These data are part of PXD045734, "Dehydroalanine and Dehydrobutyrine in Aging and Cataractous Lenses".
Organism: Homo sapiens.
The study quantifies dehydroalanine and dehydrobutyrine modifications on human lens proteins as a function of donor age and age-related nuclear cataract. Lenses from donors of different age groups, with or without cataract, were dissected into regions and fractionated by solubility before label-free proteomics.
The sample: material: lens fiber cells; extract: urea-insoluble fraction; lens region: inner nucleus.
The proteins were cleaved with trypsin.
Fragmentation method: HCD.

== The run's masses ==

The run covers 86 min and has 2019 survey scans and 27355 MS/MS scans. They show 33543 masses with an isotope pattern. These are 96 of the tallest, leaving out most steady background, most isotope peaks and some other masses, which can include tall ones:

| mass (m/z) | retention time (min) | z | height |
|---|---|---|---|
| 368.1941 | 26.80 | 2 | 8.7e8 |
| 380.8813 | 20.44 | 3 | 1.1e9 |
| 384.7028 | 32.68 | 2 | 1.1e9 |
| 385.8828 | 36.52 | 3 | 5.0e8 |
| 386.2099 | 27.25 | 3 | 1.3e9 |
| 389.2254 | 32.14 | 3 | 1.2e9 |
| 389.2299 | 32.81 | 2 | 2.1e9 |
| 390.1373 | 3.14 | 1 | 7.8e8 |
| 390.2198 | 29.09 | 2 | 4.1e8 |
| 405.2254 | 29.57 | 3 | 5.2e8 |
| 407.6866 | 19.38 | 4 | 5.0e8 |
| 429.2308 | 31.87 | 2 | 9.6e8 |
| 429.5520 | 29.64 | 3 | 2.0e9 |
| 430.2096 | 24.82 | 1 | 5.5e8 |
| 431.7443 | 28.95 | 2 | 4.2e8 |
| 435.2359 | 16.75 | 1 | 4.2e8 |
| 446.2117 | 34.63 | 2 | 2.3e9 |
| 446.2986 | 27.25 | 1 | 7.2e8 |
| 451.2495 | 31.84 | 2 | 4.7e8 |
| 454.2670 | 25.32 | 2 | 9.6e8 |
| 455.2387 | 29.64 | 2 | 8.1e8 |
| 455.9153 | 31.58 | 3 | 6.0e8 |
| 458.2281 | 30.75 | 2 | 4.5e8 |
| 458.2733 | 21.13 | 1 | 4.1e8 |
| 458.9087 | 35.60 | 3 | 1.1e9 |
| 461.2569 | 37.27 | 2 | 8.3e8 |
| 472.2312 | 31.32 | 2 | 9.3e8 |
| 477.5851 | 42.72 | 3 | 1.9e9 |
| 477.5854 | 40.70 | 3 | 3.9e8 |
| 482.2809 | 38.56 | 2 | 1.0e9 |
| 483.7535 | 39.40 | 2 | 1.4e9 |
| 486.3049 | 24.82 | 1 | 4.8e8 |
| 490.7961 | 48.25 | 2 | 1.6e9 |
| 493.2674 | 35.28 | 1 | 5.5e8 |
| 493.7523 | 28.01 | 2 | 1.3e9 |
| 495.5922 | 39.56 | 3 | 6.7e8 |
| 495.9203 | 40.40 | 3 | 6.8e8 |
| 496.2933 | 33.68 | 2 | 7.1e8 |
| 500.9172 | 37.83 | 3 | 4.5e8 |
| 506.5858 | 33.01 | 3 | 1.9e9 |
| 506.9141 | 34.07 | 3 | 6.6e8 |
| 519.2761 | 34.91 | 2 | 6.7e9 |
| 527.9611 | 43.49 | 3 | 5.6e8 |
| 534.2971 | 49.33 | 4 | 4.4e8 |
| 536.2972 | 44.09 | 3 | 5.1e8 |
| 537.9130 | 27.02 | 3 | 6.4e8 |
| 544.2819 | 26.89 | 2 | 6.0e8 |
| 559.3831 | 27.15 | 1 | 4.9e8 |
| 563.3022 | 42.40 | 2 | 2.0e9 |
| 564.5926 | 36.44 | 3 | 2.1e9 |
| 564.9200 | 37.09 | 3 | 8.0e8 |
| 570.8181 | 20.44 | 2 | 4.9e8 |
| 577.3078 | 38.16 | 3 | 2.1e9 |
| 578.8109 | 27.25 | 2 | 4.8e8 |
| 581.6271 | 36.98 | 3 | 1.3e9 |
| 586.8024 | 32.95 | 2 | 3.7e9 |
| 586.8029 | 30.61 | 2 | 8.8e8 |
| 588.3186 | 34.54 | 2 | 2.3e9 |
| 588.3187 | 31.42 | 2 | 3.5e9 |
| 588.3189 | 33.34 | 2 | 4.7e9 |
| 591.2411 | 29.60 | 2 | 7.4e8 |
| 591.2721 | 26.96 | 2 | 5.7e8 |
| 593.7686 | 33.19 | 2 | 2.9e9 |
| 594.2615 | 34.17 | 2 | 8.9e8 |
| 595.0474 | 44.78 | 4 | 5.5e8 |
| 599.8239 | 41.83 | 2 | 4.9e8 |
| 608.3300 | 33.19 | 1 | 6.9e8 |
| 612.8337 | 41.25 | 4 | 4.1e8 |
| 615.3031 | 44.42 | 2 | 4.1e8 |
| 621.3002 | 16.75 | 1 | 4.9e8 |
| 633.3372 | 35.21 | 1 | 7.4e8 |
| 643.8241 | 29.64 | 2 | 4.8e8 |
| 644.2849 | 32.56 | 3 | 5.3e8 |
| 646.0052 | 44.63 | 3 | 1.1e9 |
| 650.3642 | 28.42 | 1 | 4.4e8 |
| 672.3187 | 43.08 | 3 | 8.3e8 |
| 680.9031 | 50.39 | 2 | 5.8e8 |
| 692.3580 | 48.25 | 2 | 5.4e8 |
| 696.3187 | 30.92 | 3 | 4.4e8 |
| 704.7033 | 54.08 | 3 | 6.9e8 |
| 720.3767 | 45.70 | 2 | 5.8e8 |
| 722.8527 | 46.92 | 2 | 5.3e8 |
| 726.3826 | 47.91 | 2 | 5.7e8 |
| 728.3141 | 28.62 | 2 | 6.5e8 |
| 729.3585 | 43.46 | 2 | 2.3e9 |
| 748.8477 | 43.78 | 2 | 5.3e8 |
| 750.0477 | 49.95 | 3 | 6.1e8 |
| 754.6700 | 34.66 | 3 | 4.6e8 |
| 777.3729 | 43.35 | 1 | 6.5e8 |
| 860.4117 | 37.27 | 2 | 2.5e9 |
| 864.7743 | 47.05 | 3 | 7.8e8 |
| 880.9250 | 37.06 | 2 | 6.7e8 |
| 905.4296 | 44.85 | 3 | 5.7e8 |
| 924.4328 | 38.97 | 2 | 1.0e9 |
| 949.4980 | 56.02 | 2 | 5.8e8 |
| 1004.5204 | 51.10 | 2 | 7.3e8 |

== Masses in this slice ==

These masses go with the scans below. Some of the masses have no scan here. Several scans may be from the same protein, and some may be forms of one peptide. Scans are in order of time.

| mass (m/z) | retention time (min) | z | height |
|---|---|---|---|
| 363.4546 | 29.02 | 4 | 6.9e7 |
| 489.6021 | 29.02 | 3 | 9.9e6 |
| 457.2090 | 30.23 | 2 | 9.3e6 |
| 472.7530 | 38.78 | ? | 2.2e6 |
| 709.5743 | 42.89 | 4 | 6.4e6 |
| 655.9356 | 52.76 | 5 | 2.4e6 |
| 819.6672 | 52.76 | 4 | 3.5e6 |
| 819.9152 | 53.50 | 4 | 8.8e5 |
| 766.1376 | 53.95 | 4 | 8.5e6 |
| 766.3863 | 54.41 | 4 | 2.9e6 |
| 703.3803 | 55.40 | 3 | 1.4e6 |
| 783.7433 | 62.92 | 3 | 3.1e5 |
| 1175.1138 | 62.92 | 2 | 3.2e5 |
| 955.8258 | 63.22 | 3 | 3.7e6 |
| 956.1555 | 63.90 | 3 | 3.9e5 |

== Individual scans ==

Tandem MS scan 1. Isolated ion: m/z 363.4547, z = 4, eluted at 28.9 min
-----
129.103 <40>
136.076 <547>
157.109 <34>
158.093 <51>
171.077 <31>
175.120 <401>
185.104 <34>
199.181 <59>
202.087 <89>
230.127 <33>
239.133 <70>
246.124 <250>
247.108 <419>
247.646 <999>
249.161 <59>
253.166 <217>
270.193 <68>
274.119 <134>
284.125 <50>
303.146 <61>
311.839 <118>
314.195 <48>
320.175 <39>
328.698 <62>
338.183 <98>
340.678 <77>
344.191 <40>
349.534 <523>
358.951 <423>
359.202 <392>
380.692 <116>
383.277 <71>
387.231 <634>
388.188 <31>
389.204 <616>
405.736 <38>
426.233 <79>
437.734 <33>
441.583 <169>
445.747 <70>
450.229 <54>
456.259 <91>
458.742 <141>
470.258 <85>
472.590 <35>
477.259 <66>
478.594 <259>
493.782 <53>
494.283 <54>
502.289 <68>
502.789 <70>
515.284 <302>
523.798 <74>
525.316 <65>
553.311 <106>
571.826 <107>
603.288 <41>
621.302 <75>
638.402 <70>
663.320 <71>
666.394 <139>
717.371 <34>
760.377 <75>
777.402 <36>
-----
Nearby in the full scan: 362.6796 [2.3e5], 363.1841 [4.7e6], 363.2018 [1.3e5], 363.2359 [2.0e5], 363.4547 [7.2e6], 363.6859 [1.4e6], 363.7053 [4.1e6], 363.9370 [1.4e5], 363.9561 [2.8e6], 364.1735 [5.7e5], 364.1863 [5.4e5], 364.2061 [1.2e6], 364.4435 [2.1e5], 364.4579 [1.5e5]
Call: no peptide assigned

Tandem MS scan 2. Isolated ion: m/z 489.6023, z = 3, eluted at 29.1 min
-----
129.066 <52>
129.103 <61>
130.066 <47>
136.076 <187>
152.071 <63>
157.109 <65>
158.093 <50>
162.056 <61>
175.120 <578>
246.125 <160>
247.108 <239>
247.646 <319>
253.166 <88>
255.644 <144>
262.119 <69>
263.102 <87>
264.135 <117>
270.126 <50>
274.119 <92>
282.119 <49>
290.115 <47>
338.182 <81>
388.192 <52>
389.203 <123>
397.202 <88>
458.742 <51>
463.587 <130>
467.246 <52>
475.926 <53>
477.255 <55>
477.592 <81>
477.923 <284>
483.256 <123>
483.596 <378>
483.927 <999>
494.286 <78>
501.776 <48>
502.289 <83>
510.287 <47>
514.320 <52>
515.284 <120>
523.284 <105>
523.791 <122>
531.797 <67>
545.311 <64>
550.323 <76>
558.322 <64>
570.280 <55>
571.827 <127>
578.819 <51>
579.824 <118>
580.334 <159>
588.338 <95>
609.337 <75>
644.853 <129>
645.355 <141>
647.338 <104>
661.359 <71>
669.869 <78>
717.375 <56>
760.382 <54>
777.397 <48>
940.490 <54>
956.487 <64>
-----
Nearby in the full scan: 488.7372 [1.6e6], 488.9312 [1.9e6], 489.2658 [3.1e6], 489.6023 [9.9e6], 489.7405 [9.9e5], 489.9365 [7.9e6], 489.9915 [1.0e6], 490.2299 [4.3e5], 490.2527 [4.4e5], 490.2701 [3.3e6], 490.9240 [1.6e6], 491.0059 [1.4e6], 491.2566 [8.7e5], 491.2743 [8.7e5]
Call: no peptide assigned

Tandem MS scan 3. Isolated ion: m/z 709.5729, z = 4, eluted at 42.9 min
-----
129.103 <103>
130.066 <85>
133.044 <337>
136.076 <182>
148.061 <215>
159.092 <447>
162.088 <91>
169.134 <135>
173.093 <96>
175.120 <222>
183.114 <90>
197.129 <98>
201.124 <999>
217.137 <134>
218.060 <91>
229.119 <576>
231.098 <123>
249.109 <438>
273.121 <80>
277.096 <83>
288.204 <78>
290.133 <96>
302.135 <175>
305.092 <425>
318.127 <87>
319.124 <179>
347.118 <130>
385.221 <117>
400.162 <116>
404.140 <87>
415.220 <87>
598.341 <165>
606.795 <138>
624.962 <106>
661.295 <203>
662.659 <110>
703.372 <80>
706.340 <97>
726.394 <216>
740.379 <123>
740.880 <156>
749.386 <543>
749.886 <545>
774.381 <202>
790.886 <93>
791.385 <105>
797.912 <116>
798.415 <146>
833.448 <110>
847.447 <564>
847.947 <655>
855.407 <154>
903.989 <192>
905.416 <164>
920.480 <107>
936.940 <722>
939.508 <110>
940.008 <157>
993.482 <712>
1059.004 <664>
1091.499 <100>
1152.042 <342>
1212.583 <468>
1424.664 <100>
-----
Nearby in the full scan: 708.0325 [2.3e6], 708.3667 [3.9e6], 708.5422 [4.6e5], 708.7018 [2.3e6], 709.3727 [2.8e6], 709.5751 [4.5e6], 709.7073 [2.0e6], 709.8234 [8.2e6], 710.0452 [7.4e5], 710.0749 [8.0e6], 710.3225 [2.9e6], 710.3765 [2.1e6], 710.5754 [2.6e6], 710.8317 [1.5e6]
Call: VESGC[Carbamidomethyl]WMIYERPN[Deamidated]YQ[Deamidated]GHQYFLR, firm, 98%
Peaks accounted for: 201.124 a(2); 936.940 y(14)++; 993.482 y(15)++; 1059.004 y(16)++; 229.119 b(2); 1212.583 y(9); 159.092 imm W; 305.092 int. SGC[Carbamidomethyl]; 1152.042 y(17)++; 133.044 imm C(cam); 175.120 y(1); 726.394 y(5); 136.076 imm Y; 319.124 int. C[Carbamidomethyl]W-CO; 598.341 y(4); 855.407 y(13)++; 606.795 y(9)++; 347.118 int. C[Carbamidomethyl]W; 662.659 y(15)+++; 920.480 y(7); 624.962 y(14)+++; 791.385 y(12)++ 13C; 1424.664 y(11); 706.340 y(16)+++; 290.133 int. WM-CO; 790.886 y(12)++; 218.060 int. GC[Carbamidomethyl]; 318.127 int. WM; 404.140 int. GC[Carbamidomethyl]W; 288.204 y(2)

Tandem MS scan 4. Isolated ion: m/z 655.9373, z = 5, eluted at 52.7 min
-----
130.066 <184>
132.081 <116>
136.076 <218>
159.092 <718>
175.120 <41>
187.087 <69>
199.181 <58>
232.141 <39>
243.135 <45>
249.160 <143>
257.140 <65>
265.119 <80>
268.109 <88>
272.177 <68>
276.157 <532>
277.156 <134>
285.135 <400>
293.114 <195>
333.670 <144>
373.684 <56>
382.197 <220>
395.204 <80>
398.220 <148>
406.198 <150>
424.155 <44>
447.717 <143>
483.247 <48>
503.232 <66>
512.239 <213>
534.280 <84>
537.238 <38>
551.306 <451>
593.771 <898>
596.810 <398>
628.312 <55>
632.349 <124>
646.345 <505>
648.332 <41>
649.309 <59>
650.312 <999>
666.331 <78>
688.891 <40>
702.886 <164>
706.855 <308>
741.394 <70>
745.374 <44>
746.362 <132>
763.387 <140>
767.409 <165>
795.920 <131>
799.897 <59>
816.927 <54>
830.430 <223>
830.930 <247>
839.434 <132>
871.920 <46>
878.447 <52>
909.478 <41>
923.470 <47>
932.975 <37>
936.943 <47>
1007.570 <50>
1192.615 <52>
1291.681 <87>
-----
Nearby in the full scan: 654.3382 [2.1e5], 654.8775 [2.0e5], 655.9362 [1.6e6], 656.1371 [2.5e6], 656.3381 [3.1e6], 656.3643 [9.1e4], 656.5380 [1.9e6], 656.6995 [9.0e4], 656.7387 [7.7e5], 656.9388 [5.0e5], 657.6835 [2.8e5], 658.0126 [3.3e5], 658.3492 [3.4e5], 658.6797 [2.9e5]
Call: FHLTEIHSLNVLEGSWILYEMPN[Deamidated]YRGR, firm, 99%
Peaks accounted for: 650.312 y(10)++; 593.771 y(9)++; 159.092 imm W; 276.157 y(4)++; 646.345 b(11)++; 551.306 y(4); 285.135 b(2); 596.810 b(10)++; 706.855 y(11)++; 830.930 b(15)-H2O++ 13C; 830.430 b(15)-H2O++; 382.197 y(6)++; 136.076 imm Y; 512.239 y(8)++; 293.114 int. YE; 767.409 b(13)++; 702.886 b(12)++; 406.198 int. LYE; 398.220 b(3); 333.670 y(5)++; 249.160 int. LY-CO; 447.717 y(7)++; 763.387 y(6); 277.156 int. LY; 746.362 y(6)-NH3; 839.434 b(15)++; 795.920 b(14)++; 1291.681 b(11); 534.280 y(4)-NH3; 265.119 int. YE-CO; 666.331 y(5); 741.394 b(6); 503.232 y(8)-H2O++; 257.140 a(2); 799.897 y(12)++; 649.309 y(5)-NH3; 373.684 y(6)-NH3++; 628.312 b(5); 1192.615 b(10); 878.447 b(7); 483.247 b(8)++; 923.470 b(16)-H2O++; 871.920 y(14)++; 243.135 int. EI; 424.155 int. YEM; 175.120 y(1); 232.141 y(2); 537.238 int. LYEM

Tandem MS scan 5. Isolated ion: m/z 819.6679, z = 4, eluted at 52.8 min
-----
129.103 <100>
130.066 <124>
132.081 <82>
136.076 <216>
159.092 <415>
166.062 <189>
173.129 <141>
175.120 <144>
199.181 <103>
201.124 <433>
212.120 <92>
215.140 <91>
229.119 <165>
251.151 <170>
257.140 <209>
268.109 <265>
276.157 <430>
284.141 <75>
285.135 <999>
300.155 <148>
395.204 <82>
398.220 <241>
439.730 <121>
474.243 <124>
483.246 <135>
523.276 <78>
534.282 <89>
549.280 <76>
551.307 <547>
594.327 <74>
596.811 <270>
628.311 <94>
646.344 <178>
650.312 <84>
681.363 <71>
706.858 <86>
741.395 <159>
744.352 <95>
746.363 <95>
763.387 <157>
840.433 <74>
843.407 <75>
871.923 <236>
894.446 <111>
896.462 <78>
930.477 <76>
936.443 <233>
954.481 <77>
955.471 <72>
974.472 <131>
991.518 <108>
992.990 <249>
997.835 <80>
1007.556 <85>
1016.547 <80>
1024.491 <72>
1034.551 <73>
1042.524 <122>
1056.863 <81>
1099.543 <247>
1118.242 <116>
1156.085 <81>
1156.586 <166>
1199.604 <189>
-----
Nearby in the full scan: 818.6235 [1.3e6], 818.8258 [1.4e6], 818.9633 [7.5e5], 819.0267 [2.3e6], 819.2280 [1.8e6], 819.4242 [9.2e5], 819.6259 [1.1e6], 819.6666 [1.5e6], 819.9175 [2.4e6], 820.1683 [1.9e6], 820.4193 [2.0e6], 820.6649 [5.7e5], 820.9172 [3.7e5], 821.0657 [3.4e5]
Same neutral mass as scan 4, at another charge and at about the same time. Recurring here: that scan's b(11)++, y(1), y(4), y(4)++, y(6), y(10)++, y(11)++ and y(14)++.
Call: FHLTEIHSLNVLEGSWILYEMPN[Deamidated]YRGR, firm, 99%
Peaks accounted for: 285.135 b(2); 551.307 y(4); 201.124 int. SL; 276.157 y(4)++; 159.092 imm W; 596.811 b(10)++; 992.990 y(16)++; 1099.543 y(18)++; 398.220 b(3); 871.923 y(14)++; 936.443 y(15)++; 136.076 imm Y; 257.140 a(2); 1199.604 y(20)++; 646.344 b(11)++; 251.151 int. HL; 1156.586 y(19)++ 13C; 741.395 b(6); 763.387 y(6); 300.155 int. LEG; 175.120 y(1); 173.129 int. SL-CO; 483.246 b(8)++; 474.243 b(8)-H2O++; 1042.524 y(17)++; 439.730 b(7)++; 746.363 y(6)-NH3; 628.311 b(5); 215.140 int. LT; 534.282 y(4)-NH3; 706.858 y(11)++; 650.312 y(10)++; 1156.085 y(19)++; 997.835 y(25)+++; 843.407 y(13)++

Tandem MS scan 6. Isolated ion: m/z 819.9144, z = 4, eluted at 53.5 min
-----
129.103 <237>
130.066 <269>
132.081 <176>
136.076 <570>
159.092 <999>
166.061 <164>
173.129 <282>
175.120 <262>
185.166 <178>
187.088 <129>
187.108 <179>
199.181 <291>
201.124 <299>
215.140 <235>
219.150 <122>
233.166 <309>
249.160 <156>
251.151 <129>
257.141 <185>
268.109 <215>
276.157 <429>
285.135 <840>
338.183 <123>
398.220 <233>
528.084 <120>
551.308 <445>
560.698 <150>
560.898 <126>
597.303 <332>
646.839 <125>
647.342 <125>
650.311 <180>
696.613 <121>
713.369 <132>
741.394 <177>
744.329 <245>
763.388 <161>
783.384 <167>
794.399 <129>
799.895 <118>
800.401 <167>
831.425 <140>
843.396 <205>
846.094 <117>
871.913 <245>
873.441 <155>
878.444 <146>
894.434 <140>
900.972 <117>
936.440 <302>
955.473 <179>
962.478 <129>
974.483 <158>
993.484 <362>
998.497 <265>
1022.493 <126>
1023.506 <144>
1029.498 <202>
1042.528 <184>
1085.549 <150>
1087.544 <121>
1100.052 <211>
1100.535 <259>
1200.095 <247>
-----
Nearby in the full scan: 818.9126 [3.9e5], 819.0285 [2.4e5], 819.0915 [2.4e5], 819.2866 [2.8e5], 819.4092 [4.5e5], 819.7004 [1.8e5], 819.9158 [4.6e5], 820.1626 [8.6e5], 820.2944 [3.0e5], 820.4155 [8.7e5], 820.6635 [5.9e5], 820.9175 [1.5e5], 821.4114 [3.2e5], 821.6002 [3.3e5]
Relative to scan 4, this peptide measures about 0.98 Da heavier. Shared peaks include scan 4's b(7), y(1), y(4), y(4)++, y(6), y(10)++, y(12)++ and y(14)++. Shifted by that mass, divided by the ion's charge: scan 4's b(10)++ to 597.303, b(11)++ to 646.839.
Call: FHLTEIHSLN[Deamidated]VLEGSWILYEMPN[Deamidated]YRGR, good, 95%
Peaks accounted for: 159.092 imm W; 285.135 b(2); 136.076 imm Y; 551.308 y(4); 276.157 y(4)++; 597.303 b(10)++; 936.440 y(15)++; 201.124 int. SL; 173.129 int. SL-CO; 175.120 y(1); 1200.095 y(20)++; 871.913 y(14)++; 215.140 int. LT; 398.220 b(3); 1100.052 y(18)++; 257.141 a(2); 1042.528 y(17)++; 650.311 y(10)++; 741.394 b(6); 800.401 y(20)+++; 763.388 y(6); 878.444 b(7); 894.434 y(7); 831.425 b(15)-NH3++; 251.151 int. HL; 647.342 b(11)++ 13C; 646.839 b(11)++; 338.183 int. IHS; 799.895 y(12)++; 846.094 y(21)+++

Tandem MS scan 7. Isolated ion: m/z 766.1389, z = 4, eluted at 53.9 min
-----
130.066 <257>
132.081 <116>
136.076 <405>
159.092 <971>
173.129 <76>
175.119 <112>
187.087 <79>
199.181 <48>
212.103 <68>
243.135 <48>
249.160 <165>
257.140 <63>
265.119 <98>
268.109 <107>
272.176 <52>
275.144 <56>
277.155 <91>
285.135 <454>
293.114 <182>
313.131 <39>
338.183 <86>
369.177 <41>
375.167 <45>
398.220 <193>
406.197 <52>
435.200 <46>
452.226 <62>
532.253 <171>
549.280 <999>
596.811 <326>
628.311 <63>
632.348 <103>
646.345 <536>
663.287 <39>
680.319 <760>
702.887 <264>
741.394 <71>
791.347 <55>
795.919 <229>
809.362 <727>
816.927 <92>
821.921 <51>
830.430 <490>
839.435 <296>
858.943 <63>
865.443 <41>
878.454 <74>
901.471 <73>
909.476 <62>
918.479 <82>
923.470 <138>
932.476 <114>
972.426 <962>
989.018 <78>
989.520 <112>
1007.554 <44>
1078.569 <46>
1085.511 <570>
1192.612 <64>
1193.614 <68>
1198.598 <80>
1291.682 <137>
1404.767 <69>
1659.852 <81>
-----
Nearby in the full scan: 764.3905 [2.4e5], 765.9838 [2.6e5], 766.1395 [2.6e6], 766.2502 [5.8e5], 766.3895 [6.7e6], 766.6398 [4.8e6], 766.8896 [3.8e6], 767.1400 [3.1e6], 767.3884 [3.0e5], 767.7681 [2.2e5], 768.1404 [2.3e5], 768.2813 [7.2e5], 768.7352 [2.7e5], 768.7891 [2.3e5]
Relative to scan 5, the neutral mass is about 214.12 Da lighter. Shared peaks include scan 5's b(2), b(3), b(5), b(6), b(10)++, b(11)++ and y(1). Moved by the same mass: that scan's y(6) to 549.280 (y(4) here).
Call: FHLTEIHSLNVLEGSWILYEMPNYR, firm, 99%
Peaks accounted for: 549.280 y(4); 159.092 imm W; 972.426 y(7); 680.319 y(5); 809.362 y(6); 1085.511 y(8); 646.345 b(11)++; 830.430 b(15)-H2O++; 285.135 b(2); 136.076 imm Y; 596.811 b(10)++; 839.435 b(15)++; 702.887 b(12)++; 795.919 b(14)++; 398.220 b(3); 293.114 int. YE; 532.253 y(4)-NH3; 249.160 int. LY-CO; 923.470 b(16)-H2O++; 1291.682 b(11); 932.476 b(16)++; 989.520 b(17)++ 13C; 175.119 y(1); 265.119 int. YE-CO; 277.155 int. LY; 338.183 y(2); 1659.852 b(15)-H2O; 1198.598 y(9); 989.018 b(17)++; 878.454 b(7); 741.394 b(6); 1404.767 b(12); 1193.614 b(10) 13C; 212.103 int. PN; 1192.612 b(10); 628.311 b(5); 257.140 a(2); 452.226 y(3); 275.144 y(4)++; 791.347 y(6)-H2O; 406.197 int. LYE; 243.135 int. EI; 1078.569 b(9); 435.200 y(3)-NH3; 375.167 int. PNY; 663.287 y(5)-NH3

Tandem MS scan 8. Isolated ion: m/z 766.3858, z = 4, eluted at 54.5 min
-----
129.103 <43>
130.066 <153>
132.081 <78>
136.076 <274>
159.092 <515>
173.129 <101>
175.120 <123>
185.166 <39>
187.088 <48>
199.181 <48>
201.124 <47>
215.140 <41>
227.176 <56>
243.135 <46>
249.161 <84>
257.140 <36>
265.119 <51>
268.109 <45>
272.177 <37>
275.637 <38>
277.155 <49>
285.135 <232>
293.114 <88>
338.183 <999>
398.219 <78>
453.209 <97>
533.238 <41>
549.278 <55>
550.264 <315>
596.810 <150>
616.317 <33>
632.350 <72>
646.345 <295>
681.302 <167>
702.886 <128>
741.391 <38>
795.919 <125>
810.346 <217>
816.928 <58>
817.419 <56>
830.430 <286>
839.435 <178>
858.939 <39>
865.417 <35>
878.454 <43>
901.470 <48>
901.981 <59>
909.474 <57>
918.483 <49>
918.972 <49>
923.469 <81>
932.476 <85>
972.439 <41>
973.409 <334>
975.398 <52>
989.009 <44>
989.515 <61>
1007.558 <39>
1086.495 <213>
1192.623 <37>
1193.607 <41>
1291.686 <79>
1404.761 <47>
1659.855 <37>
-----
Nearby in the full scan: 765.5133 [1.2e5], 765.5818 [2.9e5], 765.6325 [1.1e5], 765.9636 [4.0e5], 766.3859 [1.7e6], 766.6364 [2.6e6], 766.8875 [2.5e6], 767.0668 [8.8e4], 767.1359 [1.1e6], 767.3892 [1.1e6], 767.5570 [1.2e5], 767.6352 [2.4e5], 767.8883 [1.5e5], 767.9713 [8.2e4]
Against scan 7, the neutral mass is about 0.99 Da heavier. The peaks in common include that scan's b(12), b(12)++, b(14)++, b(15)++, b(16)++, b(17)++, y(1) and y(2). Shifted by that mass, divided by the ion's charge: scan 7's y(3) to 453.209, y(4) to 550.264, y(4)++ to 275.637, y(5) to 681.302, y(6) to 810.346.
Call: FHLTEIHSLNVLEGSWILYEMPN[Deamidated]YR, firm, 99%
Peaks accounted for: 338.183 y(2); 159.092 imm W; 973.409 y(7); 550.264 y(4); 646.345 b(11)++; 830.430 b(15)-H2O++; 136.076 imm Y; 285.135 b(2); 810.346 y(6); 1086.495 y(8); 839.435 b(15)++; 681.302 y(5); 596.810 b(10)++; 702.886 b(12)++; 795.919 b(14)++; 175.120 y(1); 173.129 int. SL-CO; 453.209 y(3); 293.114 int. YE; 932.476 b(16)++; 249.161 int. LY-CO; 923.469 b(16)-H2O++; 1291.686 b(11); 398.219 b(3); 989.515 b(17)++ 13C; 227.176 int. IL; 265.119 int. YE-CO; 277.155 int. LY; 199.181 int. IL-CO; 1404.761 b(12); 201.124 int. SL; 243.135 int. EI; 989.009 b(17)++; 878.454 b(7); 215.140 int. LT; 533.238 y(4)-NH3; 741.391 b(6); 275.637 y(4)++; 1192.623 b(10); 1659.855 b(15)-H2O; 257.140 a(2)

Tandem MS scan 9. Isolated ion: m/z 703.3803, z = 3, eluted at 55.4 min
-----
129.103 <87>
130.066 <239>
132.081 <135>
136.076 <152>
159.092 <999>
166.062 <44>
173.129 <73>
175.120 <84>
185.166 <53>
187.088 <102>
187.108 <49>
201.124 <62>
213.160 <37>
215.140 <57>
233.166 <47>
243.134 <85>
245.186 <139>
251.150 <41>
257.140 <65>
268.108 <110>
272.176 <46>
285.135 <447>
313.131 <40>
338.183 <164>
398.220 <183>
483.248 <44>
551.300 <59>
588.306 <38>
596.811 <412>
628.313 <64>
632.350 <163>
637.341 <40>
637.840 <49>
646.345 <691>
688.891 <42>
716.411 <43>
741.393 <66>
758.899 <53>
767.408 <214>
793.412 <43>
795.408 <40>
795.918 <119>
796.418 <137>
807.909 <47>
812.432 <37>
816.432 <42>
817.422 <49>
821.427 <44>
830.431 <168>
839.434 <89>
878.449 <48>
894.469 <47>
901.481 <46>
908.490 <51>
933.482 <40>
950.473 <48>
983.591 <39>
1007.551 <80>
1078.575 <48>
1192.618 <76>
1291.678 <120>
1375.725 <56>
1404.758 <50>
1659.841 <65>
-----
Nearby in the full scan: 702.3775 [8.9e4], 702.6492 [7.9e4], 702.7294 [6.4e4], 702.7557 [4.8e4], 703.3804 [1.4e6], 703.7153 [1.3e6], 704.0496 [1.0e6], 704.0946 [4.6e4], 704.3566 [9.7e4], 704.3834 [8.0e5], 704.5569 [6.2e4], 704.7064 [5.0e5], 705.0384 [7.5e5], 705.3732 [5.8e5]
Relative to scan 7, the neutral mass is about 953.41 Da lighter. Recurring here: that scan's b(9), b(10), b(10)++, b(11), b(11)++, b(12), b(14)++ and b(15)++. Moved by the same mass: scan 7's y(9) to 245.186 (y(2) here).
Call: FHLTEIHSLNVLEGSWIL, firm, 99%
Peaks accounted for: 159.092 imm W; 646.345 b(11)++; 285.135 b(2); 596.811 b(10)++; 767.408 b(13)++; 398.220 b(3); 830.431 b(15)-H2O++; 338.183 int. IHS; 245.186 y(2); 796.418 y(14)-H2O++; 1291.678 b(11); 795.918 b(14)++; 839.434 b(15)++; 243.134 int. EI; 1192.618 b(10); 173.129 int. SL-CO; 741.393 b(6); 1659.841 b(15)-H2O; 257.140 a(2); 628.313 b(5); 201.124 int. SL; 215.140 int. LT; 185.166 int. VL-CO; 758.899 b(13)-NH3++; 1404.758 b(12); 637.840 b(11)-NH3++; 878.449 b(7); 1078.575 b(9); 483.248 b(8)++; 251.150 int. HL; 637.341 b(11)-H2O++; 588.306 b(10)-NH3++; 213.160 int. VL

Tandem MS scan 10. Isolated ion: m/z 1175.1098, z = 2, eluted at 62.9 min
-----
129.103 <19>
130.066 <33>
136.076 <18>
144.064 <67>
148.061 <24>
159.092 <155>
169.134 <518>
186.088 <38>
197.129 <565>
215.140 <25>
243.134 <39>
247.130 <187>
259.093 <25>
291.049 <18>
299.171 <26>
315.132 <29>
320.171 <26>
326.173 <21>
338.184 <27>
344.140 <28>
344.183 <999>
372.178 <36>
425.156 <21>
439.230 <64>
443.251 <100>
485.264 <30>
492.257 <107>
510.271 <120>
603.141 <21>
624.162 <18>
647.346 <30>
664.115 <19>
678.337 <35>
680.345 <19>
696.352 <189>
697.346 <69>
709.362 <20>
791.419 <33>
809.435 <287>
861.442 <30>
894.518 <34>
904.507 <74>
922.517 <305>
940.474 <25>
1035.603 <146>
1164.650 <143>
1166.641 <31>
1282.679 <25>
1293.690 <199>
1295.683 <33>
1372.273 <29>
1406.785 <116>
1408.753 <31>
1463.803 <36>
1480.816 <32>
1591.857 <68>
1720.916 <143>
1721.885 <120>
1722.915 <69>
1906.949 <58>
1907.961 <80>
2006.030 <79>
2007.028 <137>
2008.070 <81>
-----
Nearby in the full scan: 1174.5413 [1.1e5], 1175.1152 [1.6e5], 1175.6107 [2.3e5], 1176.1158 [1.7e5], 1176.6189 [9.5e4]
Call: SIHTAWLILEELGQEWVPVE, firm, 99%
Peaks accounted for: 344.183 y(3); 197.129 int. VP; 169.134 int. VP-CO; 922.517 b(8); 809.435 b(7); 1293.690 b(11); 696.352 b(6); 247.130 y(2); 159.092 imm W; 1035.603 b(9); 1720.916 b(15); 1164.650 b(10); 2007.028 b(17) 13C; 510.271 b(5); 1406.785 b(12); 492.257 b(5)-H2O; 443.251 y(4); 1907.961 b(16) 13C; 2006.030 b(17); 904.507 b(8)-H2O; 1591.857 b(14); 439.230 b(4); 1906.949 b(16); 243.134 int. LE; 186.088 int. GQ; 372.178 int. LEE; 1463.803 b(13); 678.337 b(6)-H2O; 894.518 a(8); 791.419 b(7)-H2O; 485.264 int. ILEE; 647.346 b(11)++; 315.132 int. GQE; 338.184 b(3); 320.171 b(3)-H2O; 299.171 int. LGQ; 215.140 int. LE-CO; 259.093 int. EE; 148.061 y(1); 326.173 y(3)-H2O

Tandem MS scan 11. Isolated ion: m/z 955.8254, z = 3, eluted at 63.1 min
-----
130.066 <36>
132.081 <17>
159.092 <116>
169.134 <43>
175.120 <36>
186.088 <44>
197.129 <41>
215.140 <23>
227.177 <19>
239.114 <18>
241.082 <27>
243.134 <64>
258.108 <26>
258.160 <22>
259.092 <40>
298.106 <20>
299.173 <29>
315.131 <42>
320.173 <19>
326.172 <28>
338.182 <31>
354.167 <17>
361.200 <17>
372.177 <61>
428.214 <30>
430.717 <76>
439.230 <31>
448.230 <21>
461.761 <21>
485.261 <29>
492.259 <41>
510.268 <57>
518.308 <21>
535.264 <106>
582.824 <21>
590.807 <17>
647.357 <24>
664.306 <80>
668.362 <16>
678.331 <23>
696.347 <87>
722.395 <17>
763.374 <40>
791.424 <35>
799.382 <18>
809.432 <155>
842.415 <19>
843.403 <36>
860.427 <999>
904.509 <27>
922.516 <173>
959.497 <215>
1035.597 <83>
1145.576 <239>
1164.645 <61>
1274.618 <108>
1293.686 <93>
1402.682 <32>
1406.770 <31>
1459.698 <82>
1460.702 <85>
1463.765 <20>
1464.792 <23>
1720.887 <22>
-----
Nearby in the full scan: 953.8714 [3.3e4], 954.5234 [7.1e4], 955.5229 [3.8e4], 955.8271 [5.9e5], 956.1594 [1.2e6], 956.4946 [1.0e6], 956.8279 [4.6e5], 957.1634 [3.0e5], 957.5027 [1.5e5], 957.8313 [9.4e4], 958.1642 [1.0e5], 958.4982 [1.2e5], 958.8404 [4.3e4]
Against scan 10, the neutral mass is about 516.25 Da heavier. Shared peaks include that scan's b(6), b(7), b(8), b(9), b(10), b(11), b(12) and b(15). Moved by the same mass: that scan's y(1) to 664.306 (y(5) here), y(2) to 763.374 (y(6) here), y(3) to 860.427 (y(7) here), y(4) to 959.497 (y(8) here).
Call: SIHTAWLILEELGQEWVPVESSWR, firm, 99%
Peaks accounted for: 860.427 y(7); 1145.576 y(9); 959.497 y(8); 922.516 b(8); 809.432 b(7); 159.092 imm W; 1274.618 y(10); 535.264 y(4); 1293.686 b(11); 696.347 b(6); 1460.702 y(12) 13C; 1035.597 b(9); 1459.698 y(12); 664.306 y(5); 430.717 y(7)++; 243.134 int. LE; 372.177 int. LEE; 1164.645 b(10); 510.268 b(5); 186.088 int. GQ; 169.134 int. VP-CO; 315.131 int. GQE; 197.129 int. VP; 492.259 b(5)-H2O; 763.374 y(6); 259.092 int. EE; 843.403 y(7)-NH3; 175.120 y(1); 791.424 b(7)-H2O; 1402.682 y(11); 338.182 b(3); 1406.770 b(12); 439.230 b(4); 428.214 int. ELGQ; 299.173 int. LGQ; 485.261 int. ILEE; 326.172 int. PVE; 241.082 int. EE-H2O; 904.509 b(8)-H2O; 258.108 int. QE; 678.331 b(6)-H2O; 215.140 int. LE-CO; 1720.887 b(15); 461.761 b(8)++; 582.824 b(10)++; 448.230 y(3); 518.308 b(9)++; 842.415 y(7)-H2O; 320.173 b(3)-H2O; 227.177 int. LI; 239.114 int. HT; 354.167 int. LEE-H2O; 361.200 y(2)

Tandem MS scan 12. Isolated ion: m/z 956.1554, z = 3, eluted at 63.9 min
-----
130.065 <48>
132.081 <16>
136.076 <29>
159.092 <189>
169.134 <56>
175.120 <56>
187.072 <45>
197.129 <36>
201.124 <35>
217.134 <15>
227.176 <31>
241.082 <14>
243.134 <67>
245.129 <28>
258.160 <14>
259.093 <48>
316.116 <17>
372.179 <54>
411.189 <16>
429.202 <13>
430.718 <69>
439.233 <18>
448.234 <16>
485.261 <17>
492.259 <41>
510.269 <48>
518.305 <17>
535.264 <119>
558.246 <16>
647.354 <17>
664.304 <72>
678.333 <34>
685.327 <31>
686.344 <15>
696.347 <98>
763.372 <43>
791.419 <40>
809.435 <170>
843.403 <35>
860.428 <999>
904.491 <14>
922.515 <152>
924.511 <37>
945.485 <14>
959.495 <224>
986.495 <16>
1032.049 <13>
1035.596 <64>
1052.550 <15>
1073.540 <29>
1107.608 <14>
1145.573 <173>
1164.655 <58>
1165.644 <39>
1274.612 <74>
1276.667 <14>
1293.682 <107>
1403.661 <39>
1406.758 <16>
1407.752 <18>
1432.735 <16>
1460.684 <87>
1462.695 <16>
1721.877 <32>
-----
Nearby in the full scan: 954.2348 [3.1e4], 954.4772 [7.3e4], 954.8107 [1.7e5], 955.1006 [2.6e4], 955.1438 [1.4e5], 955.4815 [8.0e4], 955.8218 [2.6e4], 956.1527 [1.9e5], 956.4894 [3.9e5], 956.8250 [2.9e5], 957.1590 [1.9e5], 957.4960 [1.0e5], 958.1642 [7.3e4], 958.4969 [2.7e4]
Compared with scan 11, this peptide measures about 0.99 Da heavier. Recurring here: that scan's y(4), y(5), y(6), y(7), y(7)++, y(8), y(9) and y(10). Moved by the same mass: scan 11's b(15) to 1721.877, y(11) to 1403.661, y(12) to 1460.684.
Call: SIHTAWLILEELGQ[Deamidated]EWVPVESSWR, firm, 99%
Peaks accounted for: 860.428 y(7); 959.495 y(8); 159.092 imm W; 1145.573 y(9); 809.435 b(7); 922.515 b(8); 535.264 y(4); 1293.682 b(11); 696.347 b(6); 1460.684 y(12); 1274.612 y(10); 664.304 y(5); 430.718 y(7)++; 243.134 int. LE; 1035.596 b(9); 1164.655 b(10); 169.134 int. VP-CO; 175.120 y(1); 372.179 int. LEE; 259.093 int. EE; 510.269 b(5); 187.072 int. GQ[Deamidated]; 763.372 y(6); 492.259 b(5)-H2O; 791.419 b(7)-H2O; 1403.661 y(11); 197.129 int. VP; 201.124 b(2); 843.403 y(7)-NH3; 678.333 b(6)-H2O; 1721.877 b(15); 227.176 int. LI; 439.233 b(4); 1407.752 b(12) 13C; 518.305 b(9)++; 316.116 int. GQ[Deamidated]E; 647.354 b(11)++; 485.261 int. ILEE; 448.234 y(3); 1406.758 b(12); 1052.550 b(18)++; 945.485 b(16)-H2O++; 241.082 int. EE-H2O; 904.491 b(8)-H2O; 429.202 int. EELG

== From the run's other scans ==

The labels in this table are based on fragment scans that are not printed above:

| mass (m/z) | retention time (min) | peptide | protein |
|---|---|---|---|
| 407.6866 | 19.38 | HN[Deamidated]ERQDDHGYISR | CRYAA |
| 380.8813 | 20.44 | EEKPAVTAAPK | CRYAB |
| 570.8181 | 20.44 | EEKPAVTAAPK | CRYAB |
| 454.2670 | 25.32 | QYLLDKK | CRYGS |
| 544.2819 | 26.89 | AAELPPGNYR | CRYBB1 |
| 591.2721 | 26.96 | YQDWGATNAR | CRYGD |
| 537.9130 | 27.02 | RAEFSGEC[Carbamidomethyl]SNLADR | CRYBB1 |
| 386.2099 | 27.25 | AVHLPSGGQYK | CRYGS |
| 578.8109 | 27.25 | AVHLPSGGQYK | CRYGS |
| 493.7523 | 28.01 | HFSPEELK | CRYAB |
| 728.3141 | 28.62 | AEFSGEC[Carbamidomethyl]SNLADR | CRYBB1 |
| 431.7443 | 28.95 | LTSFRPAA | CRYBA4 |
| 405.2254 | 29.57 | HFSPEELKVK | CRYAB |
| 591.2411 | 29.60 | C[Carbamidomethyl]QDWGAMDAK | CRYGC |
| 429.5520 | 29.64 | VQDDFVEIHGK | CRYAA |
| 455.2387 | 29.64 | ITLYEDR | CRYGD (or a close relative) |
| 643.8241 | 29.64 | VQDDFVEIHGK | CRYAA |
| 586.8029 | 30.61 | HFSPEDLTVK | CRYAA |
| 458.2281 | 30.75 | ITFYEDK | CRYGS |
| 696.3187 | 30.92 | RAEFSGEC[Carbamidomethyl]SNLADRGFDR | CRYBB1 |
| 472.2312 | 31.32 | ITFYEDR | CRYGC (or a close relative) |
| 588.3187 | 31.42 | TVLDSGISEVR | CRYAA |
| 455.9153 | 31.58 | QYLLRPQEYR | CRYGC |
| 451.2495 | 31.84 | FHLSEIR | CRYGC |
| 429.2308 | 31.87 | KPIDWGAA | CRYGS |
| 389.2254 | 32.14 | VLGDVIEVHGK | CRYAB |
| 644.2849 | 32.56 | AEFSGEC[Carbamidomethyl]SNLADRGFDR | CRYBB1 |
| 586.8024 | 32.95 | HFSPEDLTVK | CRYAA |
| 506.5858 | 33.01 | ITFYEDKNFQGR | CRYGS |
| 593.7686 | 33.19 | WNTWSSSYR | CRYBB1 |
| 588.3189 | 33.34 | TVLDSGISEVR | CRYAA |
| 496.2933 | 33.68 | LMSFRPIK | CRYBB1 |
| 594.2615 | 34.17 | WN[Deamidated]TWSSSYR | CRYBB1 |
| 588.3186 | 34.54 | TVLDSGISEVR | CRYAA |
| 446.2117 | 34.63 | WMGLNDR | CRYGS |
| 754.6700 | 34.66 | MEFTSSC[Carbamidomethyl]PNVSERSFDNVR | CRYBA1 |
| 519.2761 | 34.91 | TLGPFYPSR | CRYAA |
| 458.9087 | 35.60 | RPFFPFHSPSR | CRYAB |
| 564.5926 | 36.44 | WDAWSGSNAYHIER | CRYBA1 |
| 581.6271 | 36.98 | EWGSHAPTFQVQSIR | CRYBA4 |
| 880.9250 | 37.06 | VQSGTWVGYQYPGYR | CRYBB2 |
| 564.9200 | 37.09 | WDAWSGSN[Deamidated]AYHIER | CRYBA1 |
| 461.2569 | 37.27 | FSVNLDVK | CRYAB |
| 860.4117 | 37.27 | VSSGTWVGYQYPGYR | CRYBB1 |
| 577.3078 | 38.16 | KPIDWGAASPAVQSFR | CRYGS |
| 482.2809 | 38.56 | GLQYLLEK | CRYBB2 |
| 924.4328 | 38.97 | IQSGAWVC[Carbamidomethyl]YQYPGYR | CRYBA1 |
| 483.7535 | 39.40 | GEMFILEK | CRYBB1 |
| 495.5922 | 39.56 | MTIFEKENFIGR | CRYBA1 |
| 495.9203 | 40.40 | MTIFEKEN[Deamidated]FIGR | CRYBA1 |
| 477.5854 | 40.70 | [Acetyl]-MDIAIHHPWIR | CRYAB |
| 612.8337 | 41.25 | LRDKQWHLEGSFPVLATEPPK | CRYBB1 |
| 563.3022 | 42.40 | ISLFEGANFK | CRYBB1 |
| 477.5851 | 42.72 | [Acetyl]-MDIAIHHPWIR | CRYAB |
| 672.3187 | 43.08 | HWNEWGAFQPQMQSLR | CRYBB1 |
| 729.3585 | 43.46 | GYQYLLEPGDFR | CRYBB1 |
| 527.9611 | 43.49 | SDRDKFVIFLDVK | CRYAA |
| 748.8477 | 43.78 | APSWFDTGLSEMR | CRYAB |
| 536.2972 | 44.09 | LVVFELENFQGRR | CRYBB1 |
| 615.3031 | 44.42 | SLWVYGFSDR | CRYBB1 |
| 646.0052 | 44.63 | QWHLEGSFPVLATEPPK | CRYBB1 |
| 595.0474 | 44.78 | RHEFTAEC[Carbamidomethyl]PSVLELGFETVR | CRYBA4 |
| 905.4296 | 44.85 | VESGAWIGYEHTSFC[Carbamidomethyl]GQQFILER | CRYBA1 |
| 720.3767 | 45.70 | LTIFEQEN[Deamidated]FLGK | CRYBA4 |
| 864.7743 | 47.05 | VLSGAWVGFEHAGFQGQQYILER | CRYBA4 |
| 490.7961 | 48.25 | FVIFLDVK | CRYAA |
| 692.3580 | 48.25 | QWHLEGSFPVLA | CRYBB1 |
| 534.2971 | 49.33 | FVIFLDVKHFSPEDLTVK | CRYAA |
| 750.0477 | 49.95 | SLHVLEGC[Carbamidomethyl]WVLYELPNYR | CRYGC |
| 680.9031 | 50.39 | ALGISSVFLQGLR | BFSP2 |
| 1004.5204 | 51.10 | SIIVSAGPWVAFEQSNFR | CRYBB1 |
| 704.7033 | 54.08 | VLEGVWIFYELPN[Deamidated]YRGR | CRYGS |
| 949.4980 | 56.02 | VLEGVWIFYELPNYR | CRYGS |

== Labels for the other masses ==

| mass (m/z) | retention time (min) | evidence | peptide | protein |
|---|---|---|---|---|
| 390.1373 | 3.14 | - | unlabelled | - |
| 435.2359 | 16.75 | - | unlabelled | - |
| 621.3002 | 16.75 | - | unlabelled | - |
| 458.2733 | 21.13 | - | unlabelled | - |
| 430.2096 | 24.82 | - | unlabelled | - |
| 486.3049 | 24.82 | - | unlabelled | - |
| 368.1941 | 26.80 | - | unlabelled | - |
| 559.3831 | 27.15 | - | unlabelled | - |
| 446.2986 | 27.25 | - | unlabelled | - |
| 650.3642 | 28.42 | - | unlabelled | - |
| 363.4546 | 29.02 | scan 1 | unlabelled | - |
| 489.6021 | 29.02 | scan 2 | unlabelled | - |
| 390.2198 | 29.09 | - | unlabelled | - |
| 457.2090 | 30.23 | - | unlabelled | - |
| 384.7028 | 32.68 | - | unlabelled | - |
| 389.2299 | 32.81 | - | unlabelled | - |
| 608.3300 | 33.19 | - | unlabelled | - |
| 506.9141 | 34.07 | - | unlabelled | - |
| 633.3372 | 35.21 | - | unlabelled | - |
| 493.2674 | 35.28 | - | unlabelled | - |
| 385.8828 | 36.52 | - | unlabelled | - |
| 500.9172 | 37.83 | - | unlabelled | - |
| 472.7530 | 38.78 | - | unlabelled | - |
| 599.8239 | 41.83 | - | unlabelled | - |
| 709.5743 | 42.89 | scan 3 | VESGC[Carbamidomethyl]WMIYERPN[Deamidated]YQ[Deamidated]GHQYFLR | CRYGB |
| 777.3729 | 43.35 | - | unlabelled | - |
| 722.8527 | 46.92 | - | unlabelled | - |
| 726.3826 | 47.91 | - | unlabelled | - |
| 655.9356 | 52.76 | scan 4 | FHLTEIHSLNVLEGSWILYEMPN[Deamidated]YRGR | CRYGB |
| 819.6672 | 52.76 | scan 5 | FHLTEIHSLNVLEGSWILYEMPN[Deamidated]YRGR | CRYGB |
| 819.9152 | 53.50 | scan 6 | FHLTEIHSLN[Deamidated]VLEGSWILYEMPN[Deamidated]YRGR | CRYGB |
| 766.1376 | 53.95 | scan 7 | FHLTEIHSLNVLEGSWILYEMPNYR | CRYGB |
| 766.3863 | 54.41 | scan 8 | FHLTEIHSLNVLEGSWILYEMPN[Deamidated]YR | CRYGB |
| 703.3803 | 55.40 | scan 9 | FHLTEIHSLNVLEGSWIL | CRYGB |
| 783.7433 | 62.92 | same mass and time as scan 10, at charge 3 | SIHTAWLILEELGQEWVPVE | BPGM |
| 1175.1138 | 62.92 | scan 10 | SIHTAWLILEELGQEWVPVE | BPGM |
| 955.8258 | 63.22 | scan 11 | SIHTAWLILEELGQEWVPVESSWR | BPGM |
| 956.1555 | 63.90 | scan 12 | SIHTAWLILEELGQ[Deamidated]EWVPVESSWR | BPGM |

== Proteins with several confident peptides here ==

- Scans 3, 4, 5, 6, 7, 8 and 9: 4 peptides of Gamma-crystallin B (CRYGB, P07316). These scans cover residues 38-59 and 117-143 of its 175 residues.
- Scans 10, 11 and 12: 2 peptides of Bisphosphoglycerate mutase (BPGM, P07738). These scans cover residues 63-86 of its 259 residues.